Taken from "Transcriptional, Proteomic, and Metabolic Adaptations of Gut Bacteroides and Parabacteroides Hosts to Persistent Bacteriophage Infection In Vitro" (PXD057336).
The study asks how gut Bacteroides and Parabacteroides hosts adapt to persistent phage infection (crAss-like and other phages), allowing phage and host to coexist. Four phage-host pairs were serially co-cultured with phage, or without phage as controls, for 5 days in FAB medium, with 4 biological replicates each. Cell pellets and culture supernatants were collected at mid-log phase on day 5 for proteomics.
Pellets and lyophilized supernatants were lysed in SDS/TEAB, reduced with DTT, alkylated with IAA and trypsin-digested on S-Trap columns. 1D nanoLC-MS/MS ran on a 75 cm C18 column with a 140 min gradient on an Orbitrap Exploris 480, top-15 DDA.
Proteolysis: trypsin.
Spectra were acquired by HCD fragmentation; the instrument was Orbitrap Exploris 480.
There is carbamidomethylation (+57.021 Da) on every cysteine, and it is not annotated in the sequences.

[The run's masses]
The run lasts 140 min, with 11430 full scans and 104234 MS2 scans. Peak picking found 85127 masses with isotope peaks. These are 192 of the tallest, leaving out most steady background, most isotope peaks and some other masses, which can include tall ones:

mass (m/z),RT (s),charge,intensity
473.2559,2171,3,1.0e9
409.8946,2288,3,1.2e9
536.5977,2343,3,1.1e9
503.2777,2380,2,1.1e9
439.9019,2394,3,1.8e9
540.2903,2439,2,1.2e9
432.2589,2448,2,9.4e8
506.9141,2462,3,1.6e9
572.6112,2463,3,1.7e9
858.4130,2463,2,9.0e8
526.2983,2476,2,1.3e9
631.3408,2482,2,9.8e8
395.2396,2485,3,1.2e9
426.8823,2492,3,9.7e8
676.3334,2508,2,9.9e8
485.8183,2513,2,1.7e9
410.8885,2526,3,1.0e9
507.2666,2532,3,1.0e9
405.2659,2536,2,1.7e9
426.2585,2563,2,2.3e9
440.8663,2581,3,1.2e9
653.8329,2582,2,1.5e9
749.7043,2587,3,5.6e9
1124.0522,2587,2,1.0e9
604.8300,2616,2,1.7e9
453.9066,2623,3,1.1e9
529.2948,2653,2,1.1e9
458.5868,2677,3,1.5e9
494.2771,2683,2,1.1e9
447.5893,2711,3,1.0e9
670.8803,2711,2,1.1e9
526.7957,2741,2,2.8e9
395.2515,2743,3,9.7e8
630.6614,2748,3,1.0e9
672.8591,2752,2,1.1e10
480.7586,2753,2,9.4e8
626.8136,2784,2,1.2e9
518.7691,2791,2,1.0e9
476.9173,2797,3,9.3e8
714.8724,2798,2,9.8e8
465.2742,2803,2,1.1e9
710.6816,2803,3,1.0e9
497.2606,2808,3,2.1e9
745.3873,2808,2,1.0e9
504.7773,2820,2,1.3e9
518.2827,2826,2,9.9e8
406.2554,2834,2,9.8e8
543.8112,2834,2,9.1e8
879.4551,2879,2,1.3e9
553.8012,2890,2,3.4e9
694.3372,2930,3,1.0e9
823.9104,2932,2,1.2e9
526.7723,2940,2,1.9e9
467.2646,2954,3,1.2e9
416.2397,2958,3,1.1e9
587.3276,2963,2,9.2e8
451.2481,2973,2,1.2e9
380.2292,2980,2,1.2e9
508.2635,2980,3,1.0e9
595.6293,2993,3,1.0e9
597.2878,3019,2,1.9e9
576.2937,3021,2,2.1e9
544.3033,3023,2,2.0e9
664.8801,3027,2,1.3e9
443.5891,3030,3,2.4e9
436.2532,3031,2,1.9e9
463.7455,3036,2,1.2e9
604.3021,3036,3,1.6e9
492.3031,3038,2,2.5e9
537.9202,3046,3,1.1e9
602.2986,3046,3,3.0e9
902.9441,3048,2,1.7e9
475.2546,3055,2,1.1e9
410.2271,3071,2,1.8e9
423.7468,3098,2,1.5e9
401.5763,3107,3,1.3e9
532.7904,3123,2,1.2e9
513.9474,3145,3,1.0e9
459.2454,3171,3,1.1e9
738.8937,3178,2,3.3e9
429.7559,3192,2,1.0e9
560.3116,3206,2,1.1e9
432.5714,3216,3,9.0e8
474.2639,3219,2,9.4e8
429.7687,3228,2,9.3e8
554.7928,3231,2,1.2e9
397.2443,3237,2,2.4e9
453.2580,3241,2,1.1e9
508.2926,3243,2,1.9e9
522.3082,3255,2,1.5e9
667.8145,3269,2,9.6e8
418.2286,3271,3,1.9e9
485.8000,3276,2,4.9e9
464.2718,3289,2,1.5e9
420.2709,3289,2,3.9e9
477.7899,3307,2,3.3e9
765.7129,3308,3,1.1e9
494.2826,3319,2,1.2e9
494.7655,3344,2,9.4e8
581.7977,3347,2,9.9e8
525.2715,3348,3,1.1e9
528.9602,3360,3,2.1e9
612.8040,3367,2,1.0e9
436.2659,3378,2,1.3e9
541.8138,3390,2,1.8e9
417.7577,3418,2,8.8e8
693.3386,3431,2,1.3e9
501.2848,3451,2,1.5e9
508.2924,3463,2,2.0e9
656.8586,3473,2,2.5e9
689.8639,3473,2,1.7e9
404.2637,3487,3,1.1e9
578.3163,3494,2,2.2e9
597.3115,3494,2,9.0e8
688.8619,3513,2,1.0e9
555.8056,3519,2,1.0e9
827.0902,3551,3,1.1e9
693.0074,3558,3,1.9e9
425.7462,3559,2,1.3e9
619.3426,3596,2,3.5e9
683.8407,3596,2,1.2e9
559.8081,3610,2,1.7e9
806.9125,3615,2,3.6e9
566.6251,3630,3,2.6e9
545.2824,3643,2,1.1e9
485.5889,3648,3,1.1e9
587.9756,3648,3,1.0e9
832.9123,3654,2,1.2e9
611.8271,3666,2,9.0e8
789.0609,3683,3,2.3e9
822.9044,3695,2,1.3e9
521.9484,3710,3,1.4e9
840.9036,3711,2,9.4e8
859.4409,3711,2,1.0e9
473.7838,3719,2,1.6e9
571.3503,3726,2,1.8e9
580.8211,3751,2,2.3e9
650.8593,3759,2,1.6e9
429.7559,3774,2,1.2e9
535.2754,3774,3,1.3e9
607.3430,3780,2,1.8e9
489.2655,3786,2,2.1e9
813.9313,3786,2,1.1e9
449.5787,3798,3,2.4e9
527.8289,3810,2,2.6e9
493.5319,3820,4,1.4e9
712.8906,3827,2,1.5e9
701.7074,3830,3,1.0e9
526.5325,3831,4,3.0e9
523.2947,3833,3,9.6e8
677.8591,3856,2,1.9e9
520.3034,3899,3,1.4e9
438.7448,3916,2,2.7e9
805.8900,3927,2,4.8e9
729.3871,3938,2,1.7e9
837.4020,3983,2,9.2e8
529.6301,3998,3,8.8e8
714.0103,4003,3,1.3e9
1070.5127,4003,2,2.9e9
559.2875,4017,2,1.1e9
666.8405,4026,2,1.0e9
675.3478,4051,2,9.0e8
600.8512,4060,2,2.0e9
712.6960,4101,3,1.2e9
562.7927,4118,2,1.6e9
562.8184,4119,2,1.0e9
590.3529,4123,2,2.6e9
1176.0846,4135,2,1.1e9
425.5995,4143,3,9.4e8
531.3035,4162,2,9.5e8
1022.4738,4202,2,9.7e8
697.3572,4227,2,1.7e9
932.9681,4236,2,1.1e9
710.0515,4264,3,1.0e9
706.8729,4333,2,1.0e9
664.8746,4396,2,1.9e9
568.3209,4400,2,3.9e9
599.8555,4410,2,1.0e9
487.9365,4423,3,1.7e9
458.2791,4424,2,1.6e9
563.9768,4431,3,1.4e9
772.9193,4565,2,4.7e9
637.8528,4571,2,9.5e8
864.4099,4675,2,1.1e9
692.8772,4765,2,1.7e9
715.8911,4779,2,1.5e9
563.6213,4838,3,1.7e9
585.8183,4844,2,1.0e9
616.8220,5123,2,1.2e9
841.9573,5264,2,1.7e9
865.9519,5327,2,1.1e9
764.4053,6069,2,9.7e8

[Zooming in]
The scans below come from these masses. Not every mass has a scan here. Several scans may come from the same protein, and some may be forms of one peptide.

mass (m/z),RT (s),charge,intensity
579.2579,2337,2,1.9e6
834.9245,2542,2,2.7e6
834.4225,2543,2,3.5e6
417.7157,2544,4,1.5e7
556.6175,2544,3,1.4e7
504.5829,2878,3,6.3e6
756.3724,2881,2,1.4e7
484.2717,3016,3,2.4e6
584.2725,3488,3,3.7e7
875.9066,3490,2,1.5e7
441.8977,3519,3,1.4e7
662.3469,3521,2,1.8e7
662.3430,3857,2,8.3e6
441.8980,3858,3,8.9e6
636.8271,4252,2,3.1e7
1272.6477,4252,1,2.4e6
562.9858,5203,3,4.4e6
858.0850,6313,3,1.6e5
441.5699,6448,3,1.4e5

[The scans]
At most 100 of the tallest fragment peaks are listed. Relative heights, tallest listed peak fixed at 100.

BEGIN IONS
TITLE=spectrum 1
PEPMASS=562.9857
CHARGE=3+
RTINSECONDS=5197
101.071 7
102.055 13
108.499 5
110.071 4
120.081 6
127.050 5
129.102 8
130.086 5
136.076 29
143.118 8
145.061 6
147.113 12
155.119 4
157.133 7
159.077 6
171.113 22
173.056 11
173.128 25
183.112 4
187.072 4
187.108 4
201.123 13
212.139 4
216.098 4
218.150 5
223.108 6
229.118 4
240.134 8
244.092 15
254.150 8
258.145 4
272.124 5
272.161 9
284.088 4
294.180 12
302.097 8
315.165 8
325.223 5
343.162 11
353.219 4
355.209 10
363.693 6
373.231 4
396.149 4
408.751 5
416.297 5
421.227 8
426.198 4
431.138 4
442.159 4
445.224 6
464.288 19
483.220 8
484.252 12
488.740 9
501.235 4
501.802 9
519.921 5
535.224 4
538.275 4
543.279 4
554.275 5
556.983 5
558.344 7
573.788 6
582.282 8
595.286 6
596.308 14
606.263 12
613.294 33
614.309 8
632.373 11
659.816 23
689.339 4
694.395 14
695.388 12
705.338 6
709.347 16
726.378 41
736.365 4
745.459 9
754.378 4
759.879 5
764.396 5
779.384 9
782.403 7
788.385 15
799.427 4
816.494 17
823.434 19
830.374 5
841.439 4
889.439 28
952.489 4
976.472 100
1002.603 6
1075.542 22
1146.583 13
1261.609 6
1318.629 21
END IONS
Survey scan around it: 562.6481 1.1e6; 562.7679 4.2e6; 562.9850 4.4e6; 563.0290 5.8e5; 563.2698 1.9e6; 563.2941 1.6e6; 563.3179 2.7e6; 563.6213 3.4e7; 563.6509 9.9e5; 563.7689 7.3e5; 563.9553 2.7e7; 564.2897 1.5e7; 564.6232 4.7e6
ID: QSQDLLSVAITDLRK (confidence 90%)
Protein: Alkaline phosphatase (DWZ95_19410, A0A415AK96, Bacteroides intestinalis)
Peak identities: a1 at 101.07, y1-18 at 129.10, y1-17 at 130.09, y1 at 147.11, b2 at 216.10, y6(2+) at 373.23, y7(2+) at 408.75, y3 at 416.30, b4-17 at 442.16, y9(2+) at 501.80, precursor-18(3+) at 556.98, y10(2+) at 558.34, y5 at 632.37, y6 at 745.46, b7-18 at 754.38, y7 at 816.49, y9 at 1002.60

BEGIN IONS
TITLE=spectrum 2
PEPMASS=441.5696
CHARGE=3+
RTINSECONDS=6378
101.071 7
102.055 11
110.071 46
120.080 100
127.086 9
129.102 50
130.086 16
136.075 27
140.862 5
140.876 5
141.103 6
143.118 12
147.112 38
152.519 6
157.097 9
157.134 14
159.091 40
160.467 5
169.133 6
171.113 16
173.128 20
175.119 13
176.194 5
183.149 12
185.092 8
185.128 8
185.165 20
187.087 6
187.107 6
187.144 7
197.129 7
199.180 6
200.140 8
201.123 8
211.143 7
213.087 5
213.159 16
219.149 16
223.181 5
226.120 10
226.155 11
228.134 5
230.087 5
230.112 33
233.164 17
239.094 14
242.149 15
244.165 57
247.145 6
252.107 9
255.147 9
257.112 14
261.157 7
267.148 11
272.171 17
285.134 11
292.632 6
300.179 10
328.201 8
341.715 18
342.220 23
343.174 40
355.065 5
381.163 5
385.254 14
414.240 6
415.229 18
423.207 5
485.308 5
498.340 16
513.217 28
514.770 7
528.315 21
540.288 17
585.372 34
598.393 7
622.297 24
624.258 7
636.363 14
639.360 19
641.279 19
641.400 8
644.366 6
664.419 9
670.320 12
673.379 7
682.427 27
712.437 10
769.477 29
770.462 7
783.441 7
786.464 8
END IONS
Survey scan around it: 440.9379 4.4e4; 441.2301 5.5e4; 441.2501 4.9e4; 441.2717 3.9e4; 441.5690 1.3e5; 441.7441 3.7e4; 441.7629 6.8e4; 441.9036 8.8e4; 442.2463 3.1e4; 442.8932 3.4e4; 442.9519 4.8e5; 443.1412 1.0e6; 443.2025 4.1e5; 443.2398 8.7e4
ID: HNFNAGPSILPR (confidence 99%)
Protein: Phosphoserine aminotransferase (serC, A0A139L7C4, Bacteroides intestinalis)
Peak identities: imm(H) at 110.07, imm(F) at 120.08, y1 at 175.12, AGP internal at 226.12, b2 at 252.11, y2-17 at 255.15, b4(2+) at 257.11, y2 at 272.17, b5(2+) at 292.63, y6(2+) at 341.72, b3-18 at 381.16, y3 at 385.25, y4 at 498.34, b4 at 513.22, y5 at 585.37, b6-17 at 624.26, b6 at 641.28, y6-18 at 664.42, y6 at 682.43

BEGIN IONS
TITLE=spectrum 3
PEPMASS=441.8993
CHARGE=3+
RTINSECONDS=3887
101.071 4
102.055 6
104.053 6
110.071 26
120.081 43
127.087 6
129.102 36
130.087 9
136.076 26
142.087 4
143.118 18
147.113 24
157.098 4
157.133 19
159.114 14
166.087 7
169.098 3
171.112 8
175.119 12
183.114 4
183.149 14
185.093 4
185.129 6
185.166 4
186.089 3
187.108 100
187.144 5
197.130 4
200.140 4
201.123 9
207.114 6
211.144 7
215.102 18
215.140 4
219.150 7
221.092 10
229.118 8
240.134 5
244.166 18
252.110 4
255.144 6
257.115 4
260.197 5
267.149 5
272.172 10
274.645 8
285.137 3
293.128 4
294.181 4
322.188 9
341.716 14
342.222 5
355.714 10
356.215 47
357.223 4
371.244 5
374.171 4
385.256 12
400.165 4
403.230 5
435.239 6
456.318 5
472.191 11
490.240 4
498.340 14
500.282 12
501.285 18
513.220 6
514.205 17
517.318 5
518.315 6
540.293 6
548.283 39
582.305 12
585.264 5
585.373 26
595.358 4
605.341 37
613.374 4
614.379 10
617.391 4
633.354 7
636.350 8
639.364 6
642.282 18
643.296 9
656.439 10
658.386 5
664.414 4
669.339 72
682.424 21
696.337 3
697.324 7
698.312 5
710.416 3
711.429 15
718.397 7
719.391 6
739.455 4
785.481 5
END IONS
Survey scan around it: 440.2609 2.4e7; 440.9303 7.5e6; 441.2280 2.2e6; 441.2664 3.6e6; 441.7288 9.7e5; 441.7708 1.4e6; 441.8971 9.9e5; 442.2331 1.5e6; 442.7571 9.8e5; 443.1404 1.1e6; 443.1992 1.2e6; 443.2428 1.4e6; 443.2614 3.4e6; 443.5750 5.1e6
ID: HN(+0.98)FNAGPSILPR (confidence 50%) or HNFN(+0.98)AGPSILPR (confidence 45%)
The peaks do not settle the modification site.
Protein: Phosphoserine aminotransferase (serC, A0A139L7C4, Bacteroides intestinalis)
Peak identities (first sequence): imm(H) at 110.07, imm(F) at 120.08, y1 at 175.12, y2-17 at 255.14, y2 at 272.17, b5(2+) at 293.13, y6(2+) at 341.72, y3 at 385.26, b3 at 400.17, y4 at 498.34, b4 at 514.21, y5 at 585.37, y6-18 at 664.41, y6 at 682.42, y7 at 739.46

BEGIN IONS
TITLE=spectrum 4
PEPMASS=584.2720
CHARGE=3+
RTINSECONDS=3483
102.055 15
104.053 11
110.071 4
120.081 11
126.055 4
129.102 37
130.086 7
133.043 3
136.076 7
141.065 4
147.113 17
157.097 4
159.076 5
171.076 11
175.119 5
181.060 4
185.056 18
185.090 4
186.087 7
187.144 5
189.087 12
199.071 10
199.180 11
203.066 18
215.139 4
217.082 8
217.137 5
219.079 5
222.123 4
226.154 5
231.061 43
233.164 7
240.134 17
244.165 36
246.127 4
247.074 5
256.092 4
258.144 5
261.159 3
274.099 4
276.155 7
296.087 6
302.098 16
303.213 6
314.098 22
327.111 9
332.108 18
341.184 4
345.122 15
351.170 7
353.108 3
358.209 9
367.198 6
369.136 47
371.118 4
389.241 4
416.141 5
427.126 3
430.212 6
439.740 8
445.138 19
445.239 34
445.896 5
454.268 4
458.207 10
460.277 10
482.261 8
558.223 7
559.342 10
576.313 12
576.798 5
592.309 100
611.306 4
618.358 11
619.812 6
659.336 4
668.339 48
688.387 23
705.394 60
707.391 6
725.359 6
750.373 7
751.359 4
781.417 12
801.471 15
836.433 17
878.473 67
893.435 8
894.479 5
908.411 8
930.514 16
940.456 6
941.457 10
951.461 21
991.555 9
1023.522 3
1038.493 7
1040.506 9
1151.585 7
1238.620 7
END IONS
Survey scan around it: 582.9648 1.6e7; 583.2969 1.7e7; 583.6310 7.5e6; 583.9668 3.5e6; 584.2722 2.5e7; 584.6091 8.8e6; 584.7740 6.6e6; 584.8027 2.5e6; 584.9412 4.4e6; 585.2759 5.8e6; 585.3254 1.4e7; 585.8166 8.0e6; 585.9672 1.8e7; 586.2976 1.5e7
ID: DDANPSCLPYSIDRK (confidence 99%)
Protein: Alkaline phosphatase (DWZ95_19410, A0A415AK96, Bacteroides intestinalis)
Peak identities: y1-18 at 129.10, y1-17 at 130.09, imm(C(cam)) at 133.04, imm(Y) at 136.08, y1 at 147.11, a2 at 203.07, b2 at 231.06, b3 at 302.10, y2 at 303.21, PSC-18 internal at 327.11, PSC internal at 345.12, b4 at 416.14, y7(2+) at 439.74, PSCL internal at 458.21, y5 at 618.36, y10(2+) at 619.81, y11-18(2+) at 659.34, y11(2+) at 668.34, y12(2+) at 725.36, y6 at 781.42, y7 at 878.47, y8 at 991.56, y9 at 1151.59, y10 at 1238.62
Apparently also in the isolation window: ESDMLFSNPK, 2+, precursor 584.27. Ions: b2 at 217.08, y2 at 244.17, b3 at 332.11, y3 at 358.21, y4 at 445.24, y5 at 592.31, y6 at 705.39, y7 at 836.43, y8 at 951.46, y9 at 1038.49

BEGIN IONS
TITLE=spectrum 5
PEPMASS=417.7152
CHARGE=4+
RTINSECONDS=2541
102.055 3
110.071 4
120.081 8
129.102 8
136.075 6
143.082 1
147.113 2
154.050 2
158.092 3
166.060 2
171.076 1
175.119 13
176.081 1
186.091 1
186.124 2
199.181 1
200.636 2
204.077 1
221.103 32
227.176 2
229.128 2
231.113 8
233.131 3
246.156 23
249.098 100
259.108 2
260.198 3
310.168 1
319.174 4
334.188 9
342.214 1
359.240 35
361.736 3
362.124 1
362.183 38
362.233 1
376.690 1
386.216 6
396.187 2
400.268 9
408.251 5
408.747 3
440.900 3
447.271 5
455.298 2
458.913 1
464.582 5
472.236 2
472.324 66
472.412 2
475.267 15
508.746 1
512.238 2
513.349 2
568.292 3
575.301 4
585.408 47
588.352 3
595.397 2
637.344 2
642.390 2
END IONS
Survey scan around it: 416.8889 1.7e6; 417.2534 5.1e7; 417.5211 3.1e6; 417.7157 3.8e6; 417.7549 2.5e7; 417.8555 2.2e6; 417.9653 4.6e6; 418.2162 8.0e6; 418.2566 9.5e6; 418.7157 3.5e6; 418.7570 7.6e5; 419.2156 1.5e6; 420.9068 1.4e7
ID: EFAGKYDNTEIPKR (confidence 90%)
Protein: Alkaline phosphatase (DWZ95_19410, A0A415AK96, Bacteroides intestinalis)
Peak identities: a1 at 102.06, imm(F) at 120.08, imm(Y) at 136.08, y1-17 at 158.09, y1 at 175.12, y3(2+) at 200.64, b2-18 at 259.11, y3 at 400.27, y11(3+) at 440.90, y12(3+) at 464.58, y4 at 513.35, y9(2+) at 568.29, y5 at 642.39

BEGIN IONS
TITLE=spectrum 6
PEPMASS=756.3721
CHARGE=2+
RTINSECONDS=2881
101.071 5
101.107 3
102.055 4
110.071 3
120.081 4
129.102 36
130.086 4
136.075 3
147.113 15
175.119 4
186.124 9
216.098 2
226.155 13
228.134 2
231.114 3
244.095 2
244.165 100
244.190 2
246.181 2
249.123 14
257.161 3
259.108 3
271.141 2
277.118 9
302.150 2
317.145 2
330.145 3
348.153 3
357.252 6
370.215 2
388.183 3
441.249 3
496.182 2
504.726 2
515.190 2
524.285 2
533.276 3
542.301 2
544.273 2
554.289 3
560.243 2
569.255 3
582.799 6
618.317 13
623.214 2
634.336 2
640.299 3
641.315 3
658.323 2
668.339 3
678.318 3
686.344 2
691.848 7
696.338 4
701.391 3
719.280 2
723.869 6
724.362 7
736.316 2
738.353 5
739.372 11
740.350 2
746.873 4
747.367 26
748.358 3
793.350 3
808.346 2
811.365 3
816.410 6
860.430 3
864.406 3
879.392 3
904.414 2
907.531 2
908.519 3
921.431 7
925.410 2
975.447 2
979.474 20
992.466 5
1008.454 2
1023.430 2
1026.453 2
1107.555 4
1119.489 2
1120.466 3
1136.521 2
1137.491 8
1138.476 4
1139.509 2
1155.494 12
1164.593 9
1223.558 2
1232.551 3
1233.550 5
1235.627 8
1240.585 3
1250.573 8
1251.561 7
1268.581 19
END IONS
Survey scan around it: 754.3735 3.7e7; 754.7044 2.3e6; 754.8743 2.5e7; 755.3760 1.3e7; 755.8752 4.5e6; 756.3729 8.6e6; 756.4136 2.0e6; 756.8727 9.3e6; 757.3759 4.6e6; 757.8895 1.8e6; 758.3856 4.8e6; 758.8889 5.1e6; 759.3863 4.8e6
ID: EFAGKYDNTEIPK (confidence 99%)
Protein: Alkaline phosphatase (DWZ95_19410, A0A415AK96, Bacteroides intestinalis)
Peak identities: imm(K) at 101.11, a1 at 102.06, imm(F) at 120.08, y1-18 at 129.10, y1-17 at 130.09, imm(Y) at 136.08, y1 at 147.11, GK internal at 186.12, NT internal at 216.10, y2-18 at 226.16, y2 at 244.17, a2 at 249.12, AGK internal at 257.16, b2-18 at 259.11, b2 at 277.12, b3-18 at 330.15, b3 at 348.15, y3 at 357.25, b9-18(2+) at 504.73, b5 at 533.28, y9(2+) at 554.29, y10(2+) at 582.80, y11(2+) at 618.32, a6 at 668.34, y12(2+) at 691.85, b6 at 696.34, precursor-18(2+) at 747.37, b7-18 at 793.35, b7 at 811.37, y7 at 816.41, b8 at 925.41, y8 at 979.47, b9 at 1026.45, b10-18 at 1137.49, b10-17 at 1138.48, b10 at 1155.49, y10 at 1164.59, y11 at 1235.63, a11 at 1240.59, b11-18 at 1250.57, b11-17 at 1251.56, b11 at 1268.58

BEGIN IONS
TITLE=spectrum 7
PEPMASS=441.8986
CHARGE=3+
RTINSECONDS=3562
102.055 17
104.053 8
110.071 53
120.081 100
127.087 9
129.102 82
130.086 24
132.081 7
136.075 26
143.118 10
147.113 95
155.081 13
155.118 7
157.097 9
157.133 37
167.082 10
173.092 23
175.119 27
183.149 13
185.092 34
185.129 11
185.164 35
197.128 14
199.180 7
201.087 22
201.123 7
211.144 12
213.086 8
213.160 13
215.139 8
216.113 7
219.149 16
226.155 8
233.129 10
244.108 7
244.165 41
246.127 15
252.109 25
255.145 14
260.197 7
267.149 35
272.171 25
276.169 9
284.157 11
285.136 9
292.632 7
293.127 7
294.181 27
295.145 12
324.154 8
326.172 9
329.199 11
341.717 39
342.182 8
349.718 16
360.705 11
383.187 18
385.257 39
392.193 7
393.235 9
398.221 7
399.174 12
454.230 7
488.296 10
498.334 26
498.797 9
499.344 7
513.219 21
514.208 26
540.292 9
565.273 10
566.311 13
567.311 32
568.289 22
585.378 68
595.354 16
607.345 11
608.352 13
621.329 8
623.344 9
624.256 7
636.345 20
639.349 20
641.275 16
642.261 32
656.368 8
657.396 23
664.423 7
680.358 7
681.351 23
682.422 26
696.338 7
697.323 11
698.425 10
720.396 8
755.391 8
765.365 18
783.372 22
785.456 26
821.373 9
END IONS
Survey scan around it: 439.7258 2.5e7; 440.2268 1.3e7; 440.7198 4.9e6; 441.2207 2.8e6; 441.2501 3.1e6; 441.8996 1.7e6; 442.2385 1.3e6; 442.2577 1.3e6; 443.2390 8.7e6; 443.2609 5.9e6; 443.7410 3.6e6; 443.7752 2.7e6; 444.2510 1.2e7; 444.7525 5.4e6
Relative to scan 2, the neutral mass is about 0.99 Da heavier. Shared peaks include that scan's b2, y1, y2, y3, y4, y5, y6 and y6(2+). Moved by the same mass, divided by the ion's charge: that scan's b4 to 514.21, b5(2+) to 293.13, b6 to 642.26.
ID: HNFN(+0.98)AGPSILPR (confidence 85%)
Protein: Phosphoserine aminotransferase (serC, A0A139L7C4, Bacteroides intestinalis)
Peak identities: imm(H) at 110.07, imm(F) at 120.08, y1 at 175.12, b2 at 252.11, y2-17 at 255.15, y2 at 272.17, b5(2+) at 293.13, y6(2+) at 341.72, y3 at 385.26, b3 at 399.17, y4 at 498.33, b4 at 514.21, y5 at 585.38, b6-18 at 624.26, b6 at 642.26, y6-18 at 664.42, y6 at 682.42

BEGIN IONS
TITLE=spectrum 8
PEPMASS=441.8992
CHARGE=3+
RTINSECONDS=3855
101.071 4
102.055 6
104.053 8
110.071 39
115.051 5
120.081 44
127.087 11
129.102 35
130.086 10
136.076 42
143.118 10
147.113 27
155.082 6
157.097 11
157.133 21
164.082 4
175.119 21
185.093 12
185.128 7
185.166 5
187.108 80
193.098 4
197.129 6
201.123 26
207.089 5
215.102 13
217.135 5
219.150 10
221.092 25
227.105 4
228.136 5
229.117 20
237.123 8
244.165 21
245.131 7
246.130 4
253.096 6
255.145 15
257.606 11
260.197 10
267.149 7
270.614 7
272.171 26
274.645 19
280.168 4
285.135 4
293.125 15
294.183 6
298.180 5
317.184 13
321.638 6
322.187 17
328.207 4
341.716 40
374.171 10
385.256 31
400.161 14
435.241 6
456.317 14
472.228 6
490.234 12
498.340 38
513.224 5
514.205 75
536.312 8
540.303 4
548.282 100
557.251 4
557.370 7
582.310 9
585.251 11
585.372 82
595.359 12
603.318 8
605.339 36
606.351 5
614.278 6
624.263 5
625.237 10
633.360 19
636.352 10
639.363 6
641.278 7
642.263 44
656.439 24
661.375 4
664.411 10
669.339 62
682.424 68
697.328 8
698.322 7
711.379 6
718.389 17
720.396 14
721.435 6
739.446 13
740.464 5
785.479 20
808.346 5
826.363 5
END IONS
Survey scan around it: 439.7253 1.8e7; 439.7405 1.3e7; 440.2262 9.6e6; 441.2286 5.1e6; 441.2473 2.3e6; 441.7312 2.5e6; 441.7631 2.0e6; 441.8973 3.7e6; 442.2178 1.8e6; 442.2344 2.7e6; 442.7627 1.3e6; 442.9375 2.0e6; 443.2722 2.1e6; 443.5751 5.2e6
The same precursor as scan 7, but 5 min later. A modification may sit on another residue here, which would move the fragments between the two sites. The peaks in common include scan 7's b6, y1, y2, y3, y4, y5, y6 and y6(2+).
ID: HN(+0.98)FNAGPSILPR (confidence 98%)
Protein: Phosphoserine aminotransferase (serC, A0A139L7C4, Bacteroides intestinalis)
Peak identities: imm(H) at 110.07, imm(F) at 120.08, y1 at 175.12, b2 at 253.10, y2-17 at 255.15, b4(2+) at 257.61, y2 at 272.17, b5(2+) at 293.13, b6(2+) at 321.64, y6(2+) at 341.72, y3 at 385.26, b3 at 400.16, y4 at 498.34, b4 at 514.21, y5 at 585.37, b6-17 at 625.24, b6 at 642.26, y6-18 at 664.41, y6 at 682.42, y7-18 at 721.44, y7 at 739.45

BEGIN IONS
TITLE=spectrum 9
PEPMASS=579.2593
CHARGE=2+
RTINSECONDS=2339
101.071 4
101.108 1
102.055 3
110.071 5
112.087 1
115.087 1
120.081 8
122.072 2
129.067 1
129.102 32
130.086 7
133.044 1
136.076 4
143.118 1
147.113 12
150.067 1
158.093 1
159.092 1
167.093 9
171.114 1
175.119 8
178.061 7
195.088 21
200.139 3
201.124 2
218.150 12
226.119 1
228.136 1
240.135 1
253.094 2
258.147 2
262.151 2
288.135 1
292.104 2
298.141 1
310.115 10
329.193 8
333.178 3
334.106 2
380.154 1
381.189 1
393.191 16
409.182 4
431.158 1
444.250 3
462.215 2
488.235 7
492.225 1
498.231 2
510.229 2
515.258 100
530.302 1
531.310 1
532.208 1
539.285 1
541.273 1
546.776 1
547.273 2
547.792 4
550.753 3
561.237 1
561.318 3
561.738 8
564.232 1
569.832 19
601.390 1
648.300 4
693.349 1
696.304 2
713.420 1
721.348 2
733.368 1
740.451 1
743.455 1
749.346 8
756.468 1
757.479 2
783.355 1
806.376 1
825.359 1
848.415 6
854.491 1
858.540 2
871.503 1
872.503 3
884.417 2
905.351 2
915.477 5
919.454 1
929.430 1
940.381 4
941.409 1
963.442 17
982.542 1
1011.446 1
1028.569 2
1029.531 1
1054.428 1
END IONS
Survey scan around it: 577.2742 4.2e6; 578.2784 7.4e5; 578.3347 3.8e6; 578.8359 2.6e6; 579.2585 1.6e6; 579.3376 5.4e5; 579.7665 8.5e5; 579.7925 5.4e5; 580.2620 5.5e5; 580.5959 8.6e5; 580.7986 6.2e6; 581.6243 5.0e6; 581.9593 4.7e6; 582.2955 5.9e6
ID: GHDVTWEDAK (confidence 90%)
Protein: Alkaline phosphatase (DWZ95_19410, A0A415AK96, Bacteroides intestinalis)
Peak identities: imm(K) at 101.11, imm(E) at 102.06, imm(H) at 110.07, y1-18 at 129.10, y1-17 at 130.09, y1 at 147.11, imm(W) at 159.09, a2 at 167.09, b2 at 195.09, y2-18 at 200.14, y2-17 at 201.12, y2 at 218.15, b3-18 at 292.10, b3 at 310.12, y3 at 333.18, a4 at 381.19, b4 at 409.18, WED internal at 431.16, y4 at 462.22, b5-18 at 492.23, b5 at 510.23, TWED internal at 532.21, y9(2+) at 550.75, y5 at 648.30, b6 at 696.30, y6 at 749.35, b7 at 825.36, y7 at 848.42, b8 at 940.38, y8 at 963.44

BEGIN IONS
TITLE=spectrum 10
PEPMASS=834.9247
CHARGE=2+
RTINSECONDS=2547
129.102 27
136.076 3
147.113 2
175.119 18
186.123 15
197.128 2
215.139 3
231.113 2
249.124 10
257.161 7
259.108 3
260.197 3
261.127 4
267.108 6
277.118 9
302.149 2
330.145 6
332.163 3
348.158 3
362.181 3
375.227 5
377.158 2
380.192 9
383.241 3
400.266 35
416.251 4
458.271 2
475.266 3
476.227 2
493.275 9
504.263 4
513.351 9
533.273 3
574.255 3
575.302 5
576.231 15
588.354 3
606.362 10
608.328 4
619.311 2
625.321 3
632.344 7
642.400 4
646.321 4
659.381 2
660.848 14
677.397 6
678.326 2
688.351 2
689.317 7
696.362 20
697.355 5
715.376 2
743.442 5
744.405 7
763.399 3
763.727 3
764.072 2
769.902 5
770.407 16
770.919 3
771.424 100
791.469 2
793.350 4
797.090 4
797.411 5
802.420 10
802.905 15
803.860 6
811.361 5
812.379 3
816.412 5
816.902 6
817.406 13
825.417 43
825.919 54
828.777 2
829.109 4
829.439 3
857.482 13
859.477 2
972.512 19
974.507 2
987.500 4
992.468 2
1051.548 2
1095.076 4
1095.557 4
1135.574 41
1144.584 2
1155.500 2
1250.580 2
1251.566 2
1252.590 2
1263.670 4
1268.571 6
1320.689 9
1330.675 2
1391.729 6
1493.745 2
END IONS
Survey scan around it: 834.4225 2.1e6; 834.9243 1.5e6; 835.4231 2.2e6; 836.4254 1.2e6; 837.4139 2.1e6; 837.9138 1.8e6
ID: EFAGKYDNTEIPKR picked at isotope +1 (confidence 99%)
Protein: Alkaline phosphatase (DWZ95_19410, A0A415AK96, Bacteroides intestinalis)
Peak identities: imm(Y) at 136.08, y1 at 175.12, GK internal at 186.12, a2 at 249.12, AGK internal at 257.16, b2-18 at 259.11, b2 at 277.12, b3-18 at 330.15, b3 at 348.16, y3-17 at 383.24, y3 at 400.27, y4 at 513.35, b5 at 533.27, y10(2+) at 632.34, y5 at 642.40, y11(2+) at 660.85, b6-18 at 678.33, y12(2+) at 696.36, y6 at 743.44, y13(2+) at 769.90, y13(2+) M+1 at 770.41, b7-18 at 793.35, b7 at 811.36, precursor-18(2+) at 825.42, precursor-17(2+) at 825.92, y7 at 857.48, y8 at 972.51, y9 at 1135.57, b10 at 1155.50, b11-18 at 1250.58, b11-17 at 1251.57, y10 at 1263.67, b11 at 1268.57, y11 at 1320.69, y12 at 1391.73, b13 at 1493.75

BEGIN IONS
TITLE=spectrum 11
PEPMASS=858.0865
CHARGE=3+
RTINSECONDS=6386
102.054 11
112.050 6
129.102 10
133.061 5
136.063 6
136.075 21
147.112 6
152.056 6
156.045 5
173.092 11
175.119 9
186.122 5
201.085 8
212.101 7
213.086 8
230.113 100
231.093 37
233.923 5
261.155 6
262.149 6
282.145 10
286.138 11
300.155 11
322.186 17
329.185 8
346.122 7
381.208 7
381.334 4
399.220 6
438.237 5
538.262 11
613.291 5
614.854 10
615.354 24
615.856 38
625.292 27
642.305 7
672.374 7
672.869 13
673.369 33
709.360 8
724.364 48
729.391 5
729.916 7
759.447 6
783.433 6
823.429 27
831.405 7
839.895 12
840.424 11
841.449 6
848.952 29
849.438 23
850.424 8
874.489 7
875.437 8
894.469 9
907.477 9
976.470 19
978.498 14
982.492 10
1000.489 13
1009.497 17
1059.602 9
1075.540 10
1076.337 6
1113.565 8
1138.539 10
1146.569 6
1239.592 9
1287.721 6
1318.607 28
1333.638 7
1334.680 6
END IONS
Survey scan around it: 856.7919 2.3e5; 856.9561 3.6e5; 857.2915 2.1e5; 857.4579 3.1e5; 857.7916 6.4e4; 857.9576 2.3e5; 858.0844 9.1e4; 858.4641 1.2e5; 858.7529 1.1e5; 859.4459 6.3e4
ID: EASEGELKGVLGYTEDAVVSTDFR (confidence 99%)
Protein: Glyceraldehyde-3-phosphate dehydrogenase (gapA, A0A173W0G0, Parabacteroides distasonis)
Peak identities: a1 at 102.05, imm(Y) at 136.08, a2 at 173.09, y1 at 175.12, b2 at 201.09, GEL-18 internal at 282.15, DAV internal at 286.14, GEL internal at 300.16, y2 at 322.19, TED internal at 346.12, y4 at 538.26, y5 at 625.29, y6 at 724.36, y7 at 823.43, b16(2+) at 839.90, y8 at 894.47, b10-18 at 982.49, b10 at 1000.49, y9 at 1009.50, b11 at 1113.57, y10 at 1138.54, y11 at 1239.59, b13 at 1333.64

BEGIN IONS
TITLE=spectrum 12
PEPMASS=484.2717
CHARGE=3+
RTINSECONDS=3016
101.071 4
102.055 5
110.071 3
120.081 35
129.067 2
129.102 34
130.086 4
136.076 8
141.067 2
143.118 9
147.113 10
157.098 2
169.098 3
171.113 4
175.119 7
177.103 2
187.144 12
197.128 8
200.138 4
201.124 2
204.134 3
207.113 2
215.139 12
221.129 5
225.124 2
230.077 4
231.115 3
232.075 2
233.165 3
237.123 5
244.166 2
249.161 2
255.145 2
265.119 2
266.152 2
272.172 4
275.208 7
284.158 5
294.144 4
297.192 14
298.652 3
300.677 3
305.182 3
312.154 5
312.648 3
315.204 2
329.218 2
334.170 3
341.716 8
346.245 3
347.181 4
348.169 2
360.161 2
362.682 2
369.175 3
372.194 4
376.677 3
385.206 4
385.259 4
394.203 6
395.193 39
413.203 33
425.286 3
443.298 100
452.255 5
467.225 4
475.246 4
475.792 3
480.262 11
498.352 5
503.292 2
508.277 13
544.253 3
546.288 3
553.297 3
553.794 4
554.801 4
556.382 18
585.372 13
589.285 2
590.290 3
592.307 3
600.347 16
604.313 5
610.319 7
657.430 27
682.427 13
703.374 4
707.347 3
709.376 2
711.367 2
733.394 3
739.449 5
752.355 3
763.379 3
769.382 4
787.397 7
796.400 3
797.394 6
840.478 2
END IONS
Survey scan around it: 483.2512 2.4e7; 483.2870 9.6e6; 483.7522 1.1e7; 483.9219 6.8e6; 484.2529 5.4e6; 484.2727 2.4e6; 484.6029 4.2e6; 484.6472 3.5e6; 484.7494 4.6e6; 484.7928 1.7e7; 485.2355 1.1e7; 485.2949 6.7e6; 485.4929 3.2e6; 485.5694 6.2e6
Relative to scan 2, this peptide measures about 128.11 Da heavier. Shared peaks include that scan's y1, y2, y3, y5, y6 and y6(2+). Moved by the same mass: scan 2's b6 to 769.38 (b7 here).
ID: KHNFNAGPSILPR (confidence 90%)
Protein: Phosphoserine aminotransferase (serC, A0A139L7C4, Bacteroides intestinalis)
Peak identities: imm(H) at 110.07, imm(F) at 120.08, y1 at 175.12, y2-17 at 255.15, y2 at 272.17, b5-18(2+) at 312.15, b5-17(2+) at 312.65, y6(2+) at 341.72, b6-17(2+) at 348.17, b7-17(2+) at 376.68, y3 at 385.26, y5 at 585.37, y6 at 682.43, y7 at 739.45, b7-17 at 752.36, b7 at 769.38

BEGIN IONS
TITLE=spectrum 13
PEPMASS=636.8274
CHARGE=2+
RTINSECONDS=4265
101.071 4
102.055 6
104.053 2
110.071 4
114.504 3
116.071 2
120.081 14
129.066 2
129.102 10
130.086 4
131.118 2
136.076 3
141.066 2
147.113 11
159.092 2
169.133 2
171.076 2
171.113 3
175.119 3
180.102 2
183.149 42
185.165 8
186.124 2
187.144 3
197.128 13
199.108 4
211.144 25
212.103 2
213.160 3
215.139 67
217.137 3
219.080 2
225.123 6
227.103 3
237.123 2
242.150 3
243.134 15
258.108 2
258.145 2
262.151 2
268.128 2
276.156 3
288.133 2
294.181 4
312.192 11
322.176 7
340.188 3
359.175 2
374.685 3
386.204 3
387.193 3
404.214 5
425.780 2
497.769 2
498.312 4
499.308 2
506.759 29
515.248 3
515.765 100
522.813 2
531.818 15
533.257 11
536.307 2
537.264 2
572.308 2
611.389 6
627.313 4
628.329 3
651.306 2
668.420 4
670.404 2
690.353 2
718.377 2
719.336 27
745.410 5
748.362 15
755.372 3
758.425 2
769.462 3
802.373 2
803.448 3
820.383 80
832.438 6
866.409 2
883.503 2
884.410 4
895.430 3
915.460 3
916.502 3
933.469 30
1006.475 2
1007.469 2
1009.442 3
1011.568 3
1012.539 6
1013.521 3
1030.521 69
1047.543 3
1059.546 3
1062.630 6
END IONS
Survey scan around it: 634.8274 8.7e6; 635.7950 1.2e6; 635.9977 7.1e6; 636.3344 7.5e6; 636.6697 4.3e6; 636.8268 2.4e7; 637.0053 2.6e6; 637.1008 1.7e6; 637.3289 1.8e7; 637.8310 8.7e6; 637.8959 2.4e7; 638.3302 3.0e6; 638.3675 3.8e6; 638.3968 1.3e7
ID: ELPLTWEQEK (confidence 99%)
Protein: Alkaline phosphatase (DWZ95_19410, A0A415AK96, Bacteroides intestinalis)
Peak identities: imm(Q) at 101.07, a1 at 102.06, y1-18 at 129.10, y1-17 at 130.09, y1 at 147.11, imm(W) at 159.09, LP-28 internal at 183.15, LP internal at 211.14, a2 at 215.14, b2-18 at 225.12, b2 at 243.13, EQ internal at 258.11, y2-18 at 258.15, y2 at 276.16, TW internal at 288.13, a3 at 312.19, b3-18 at 322.18, b3 at 340.19, y3-18 at 386.20, y3 at 404.21, y8-18(2+) at 506.76, y4-18 at 515.25, y8(2+) at 515.77, y4 at 533.26, b5-18 at 536.31, y9(2+) at 572.31, PLTWE internal at 627.31, y5 at 719.34, PLTWEQ internal at 755.37, y6-18 at 802.37, y6 at 820.38, y7-18 at 915.46, y7 at 933.47, y8 at 1030.52
Apparently also in the isolation window: REVLLGTNQFPNFNEK, 3+, precursor 636.00. Ions: y4 at 537.26, b5 at 611.39, y5 at 651.31, y6 at 748.36, b7 at 769.46, b8 at 883.50, y7 at 895.43

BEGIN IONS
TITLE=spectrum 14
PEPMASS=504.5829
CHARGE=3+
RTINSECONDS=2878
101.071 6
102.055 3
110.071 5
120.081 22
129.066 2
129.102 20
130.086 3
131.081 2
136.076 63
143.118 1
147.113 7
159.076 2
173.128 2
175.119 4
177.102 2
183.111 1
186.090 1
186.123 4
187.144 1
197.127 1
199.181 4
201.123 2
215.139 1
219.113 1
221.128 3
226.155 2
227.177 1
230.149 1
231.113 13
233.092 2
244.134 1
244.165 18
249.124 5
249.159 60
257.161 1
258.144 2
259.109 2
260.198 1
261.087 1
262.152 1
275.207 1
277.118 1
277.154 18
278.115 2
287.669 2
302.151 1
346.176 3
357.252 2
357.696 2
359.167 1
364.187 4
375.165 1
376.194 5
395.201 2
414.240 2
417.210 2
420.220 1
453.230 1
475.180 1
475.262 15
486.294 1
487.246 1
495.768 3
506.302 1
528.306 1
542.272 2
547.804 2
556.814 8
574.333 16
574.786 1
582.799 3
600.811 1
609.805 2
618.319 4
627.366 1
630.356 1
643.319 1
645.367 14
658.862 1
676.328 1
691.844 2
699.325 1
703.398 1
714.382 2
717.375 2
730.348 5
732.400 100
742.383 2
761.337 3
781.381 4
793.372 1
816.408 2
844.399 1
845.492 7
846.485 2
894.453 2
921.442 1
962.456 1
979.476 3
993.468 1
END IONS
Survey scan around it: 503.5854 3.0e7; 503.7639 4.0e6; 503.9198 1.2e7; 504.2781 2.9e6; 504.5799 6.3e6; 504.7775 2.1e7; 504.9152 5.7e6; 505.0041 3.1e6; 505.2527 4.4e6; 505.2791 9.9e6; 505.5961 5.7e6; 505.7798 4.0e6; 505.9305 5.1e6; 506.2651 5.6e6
The same neutral mass as scan 6, in a different charge state and at about the same time. The peaks in common include that scan's y1, y2, y3, y7, y8, y10(2+), y11(2+) and y12(2+).
ID: EFAGKYDNTEIPK (confidence 99%)
Protein: Alkaline phosphatase (DWZ95_19410, A0A415AK96, Bacteroides intestinalis)
Peak identities: a1 at 102.06, imm(F) at 120.08, y1-18 at 129.10, y1-17 at 130.09, imm(Y) at 136.08, y1 at 147.11, y2-18 at 226.16, y2 at 244.17, a2 at 249.12, AGK internal at 257.16, b2-18 at 259.11, b2 at 277.12, y3 at 357.25, y4 at 486.29, y10(2+) at 582.80, y11-17(2+) at 609.81, y11(2+) at 618.32, y12(2+) at 691.84, y7 at 816.41, y8-17 at 962.46, y8 at 979.48
Apparently also in the isolation window: YLSAVVNSR, 2+, precursor 504.78. Ions: y1 at 175.12, y2 at 262.15, b2 at 277.15, b3 at 364.19, y3 at 376.19, y4 at 475.26, y5 at 574.33, y6 at 645.37, y7 at 732.40

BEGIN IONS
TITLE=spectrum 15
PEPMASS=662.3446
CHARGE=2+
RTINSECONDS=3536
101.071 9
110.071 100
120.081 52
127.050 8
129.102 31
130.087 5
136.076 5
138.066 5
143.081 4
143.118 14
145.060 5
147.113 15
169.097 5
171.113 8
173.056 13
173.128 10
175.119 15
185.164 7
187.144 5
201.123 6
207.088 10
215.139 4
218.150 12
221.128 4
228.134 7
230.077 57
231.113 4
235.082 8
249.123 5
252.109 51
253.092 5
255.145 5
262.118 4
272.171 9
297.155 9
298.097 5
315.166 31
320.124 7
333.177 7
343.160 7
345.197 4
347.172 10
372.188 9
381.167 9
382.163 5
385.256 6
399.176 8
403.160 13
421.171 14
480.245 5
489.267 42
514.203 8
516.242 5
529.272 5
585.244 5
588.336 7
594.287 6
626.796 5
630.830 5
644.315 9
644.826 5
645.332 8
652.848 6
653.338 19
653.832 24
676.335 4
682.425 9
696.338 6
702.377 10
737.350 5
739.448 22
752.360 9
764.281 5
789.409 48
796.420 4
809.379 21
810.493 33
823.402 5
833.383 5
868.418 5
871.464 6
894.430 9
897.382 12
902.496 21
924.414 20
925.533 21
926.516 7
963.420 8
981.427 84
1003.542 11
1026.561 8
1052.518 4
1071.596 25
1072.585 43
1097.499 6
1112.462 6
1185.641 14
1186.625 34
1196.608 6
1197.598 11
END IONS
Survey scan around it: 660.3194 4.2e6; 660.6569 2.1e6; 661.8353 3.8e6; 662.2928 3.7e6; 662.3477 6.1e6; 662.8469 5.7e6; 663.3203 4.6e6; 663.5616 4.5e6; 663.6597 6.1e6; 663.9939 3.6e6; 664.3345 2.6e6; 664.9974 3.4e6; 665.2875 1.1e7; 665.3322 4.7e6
The same neutral mass as scan 7, at another charge and at about the same time. Recurring here: that scan's b2, b3, b4, y1, y2, y3 and y6.
ID: HNFN(+0.98)AGPSILPR (confidence 99%)
Protein: Phosphoserine aminotransferase (serC, A0A139L7C4, Bacteroides intestinalis)
Peak identities: imm(H) at 110.07, imm(F) at 120.08, y1 at 175.12, b2-17 at 235.08, b2 at 252.11, y2-17 at 255.15, y2 at 272.17, b3-18 at 381.17, y3 at 385.26, b3 at 399.18, b4 at 514.20, b5 at 585.24, precursor-18(2+) at 653.34, precursor-17(2+) at 653.83, y6 at 682.43, y7 at 739.45, y8 at 810.49, b10 at 1052.52, y10 at 1072.59, y11 at 1186.63

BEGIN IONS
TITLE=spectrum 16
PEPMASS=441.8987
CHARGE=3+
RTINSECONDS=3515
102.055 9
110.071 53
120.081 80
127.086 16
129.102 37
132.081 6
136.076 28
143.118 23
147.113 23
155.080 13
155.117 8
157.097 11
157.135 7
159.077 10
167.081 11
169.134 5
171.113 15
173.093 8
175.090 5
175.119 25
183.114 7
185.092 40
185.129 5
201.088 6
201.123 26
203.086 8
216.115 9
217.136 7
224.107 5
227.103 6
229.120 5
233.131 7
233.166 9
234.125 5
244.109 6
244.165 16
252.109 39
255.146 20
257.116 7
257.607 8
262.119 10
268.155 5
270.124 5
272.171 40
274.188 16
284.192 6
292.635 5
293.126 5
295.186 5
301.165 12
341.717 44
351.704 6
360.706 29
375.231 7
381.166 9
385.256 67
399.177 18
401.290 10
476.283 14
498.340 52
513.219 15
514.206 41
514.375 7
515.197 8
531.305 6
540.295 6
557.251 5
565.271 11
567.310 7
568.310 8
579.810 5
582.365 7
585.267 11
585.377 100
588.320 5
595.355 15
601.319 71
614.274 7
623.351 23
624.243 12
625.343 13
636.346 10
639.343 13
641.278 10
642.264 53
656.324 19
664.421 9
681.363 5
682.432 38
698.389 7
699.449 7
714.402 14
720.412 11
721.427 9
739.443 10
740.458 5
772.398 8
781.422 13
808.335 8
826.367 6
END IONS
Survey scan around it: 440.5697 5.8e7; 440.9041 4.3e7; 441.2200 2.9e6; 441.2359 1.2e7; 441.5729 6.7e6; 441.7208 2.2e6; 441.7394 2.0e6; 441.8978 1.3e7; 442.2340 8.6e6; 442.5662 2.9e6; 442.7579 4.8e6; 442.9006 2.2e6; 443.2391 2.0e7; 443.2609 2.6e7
The same precursor as scan 7. Shared peaks include scan 7's b6, y1, y2, y3, y4, y5, y6 and y6(2+).
ID: HNFN(+0.98)AGPSILPR (confidence 95%)
Protein: Phosphoserine aminotransferase (serC, A0A139L7C4, Bacteroides intestinalis)
Peak identities: imm(H) at 110.07, imm(F) at 120.08, GP-28 internal at 127.09, GP internal at 155.08, PS-28 internal at 157.10, PS-18 internal at 167.08, y1 at 175.12, SI-18 internal at 183.11, PS internal at 185.09, SI internal at 201.12, NF-28 internal at 234.13, b2 at 252.11, y2-17 at 255.15, b4(2+) at 257.61, NF internal at 262.12, y2 at 272.17, b5(2+) at 293.13, y6(2+) at 341.72, b3-18 at 381.17, y3 at 385.26, b3 at 399.18, y4 at 498.34, b4 at 514.21, y5 at 585.38, b6-18 at 624.24, b6 at 642.26, y6-18 at 664.42, y6 at 682.43, y7-18 at 721.43, y7 at 739.44, b8-18 at 808.34

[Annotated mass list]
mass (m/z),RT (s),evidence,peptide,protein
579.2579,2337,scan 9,GHDVTWEDAK,Alkaline phosphatase (A0A415AK96)
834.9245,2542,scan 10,EFAGKYDNTEIPKR picked at isotope +1,Alkaline phosphatase (A0A415AK96)
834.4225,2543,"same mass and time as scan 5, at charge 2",EFAGKYDNTEIPKR,Alkaline phosphatase (A0A415AK96)
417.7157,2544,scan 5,EFAGKYDNTEIPKR,Alkaline phosphatase (A0A415AK96)
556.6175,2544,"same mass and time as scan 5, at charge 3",EFAGKYDNTEIPKR,Alkaline phosphatase (A0A415AK96)
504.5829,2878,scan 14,EFAGKYDNTEIPK,Alkaline phosphatase (A0A415AK96)
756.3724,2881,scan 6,EFAGKYDNTEIPK,Alkaline phosphatase (A0A415AK96)
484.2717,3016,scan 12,KHNFNAGPSILPR,serC
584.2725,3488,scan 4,DDANPSCLPYSIDRK,Alkaline phosphatase (A0A415AK96)
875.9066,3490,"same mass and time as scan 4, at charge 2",DDANPSCLPYSIDRK,Alkaline phosphatase (A0A415AK96)
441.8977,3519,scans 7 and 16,HNFN(+0.98)AGPSILPR,serC
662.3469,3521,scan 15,HNFN(+0.98)AGPSILPR,serC
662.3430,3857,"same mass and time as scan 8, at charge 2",HN(+0.98)FNAGPSILPR,serC
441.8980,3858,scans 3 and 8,HN(+0.98)FNAGPSILPR,serC
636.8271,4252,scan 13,ELPLTWEQEK,Alkaline phosphatase (A0A415AK96)
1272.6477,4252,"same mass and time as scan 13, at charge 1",ELPLTWEQEK,Alkaline phosphatase (A0A415AK96)
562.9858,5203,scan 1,QSQDLLSVAITDLRK,Alkaline phosphatase (A0A415AK96)
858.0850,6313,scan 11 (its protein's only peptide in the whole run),EASEGELKGVLGYTEDAVVSTDFR,gapA (rests on one peptide)
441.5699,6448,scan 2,HNFNAGPSILPR,serC

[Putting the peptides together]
- Scans 1, 4, 5, 6, 9, 10, 13 and 14: 6 peptides of Alkaline phosphatase (DWZ95_19410, A0A415AK96, Bacteroides intestinalis). These scans cover residues 216-230, 333-347, 350-359, 371-380 and 445-458 of its 466 residues.
- Scans 2, 3, 7, 8, 12, 15 and 16: 2 peptides of Phosphoserine aminotransferase (serC, A0A139L7C4, Bacteroides intestinalis). These scans cover residues 3-15 of its 355 residues.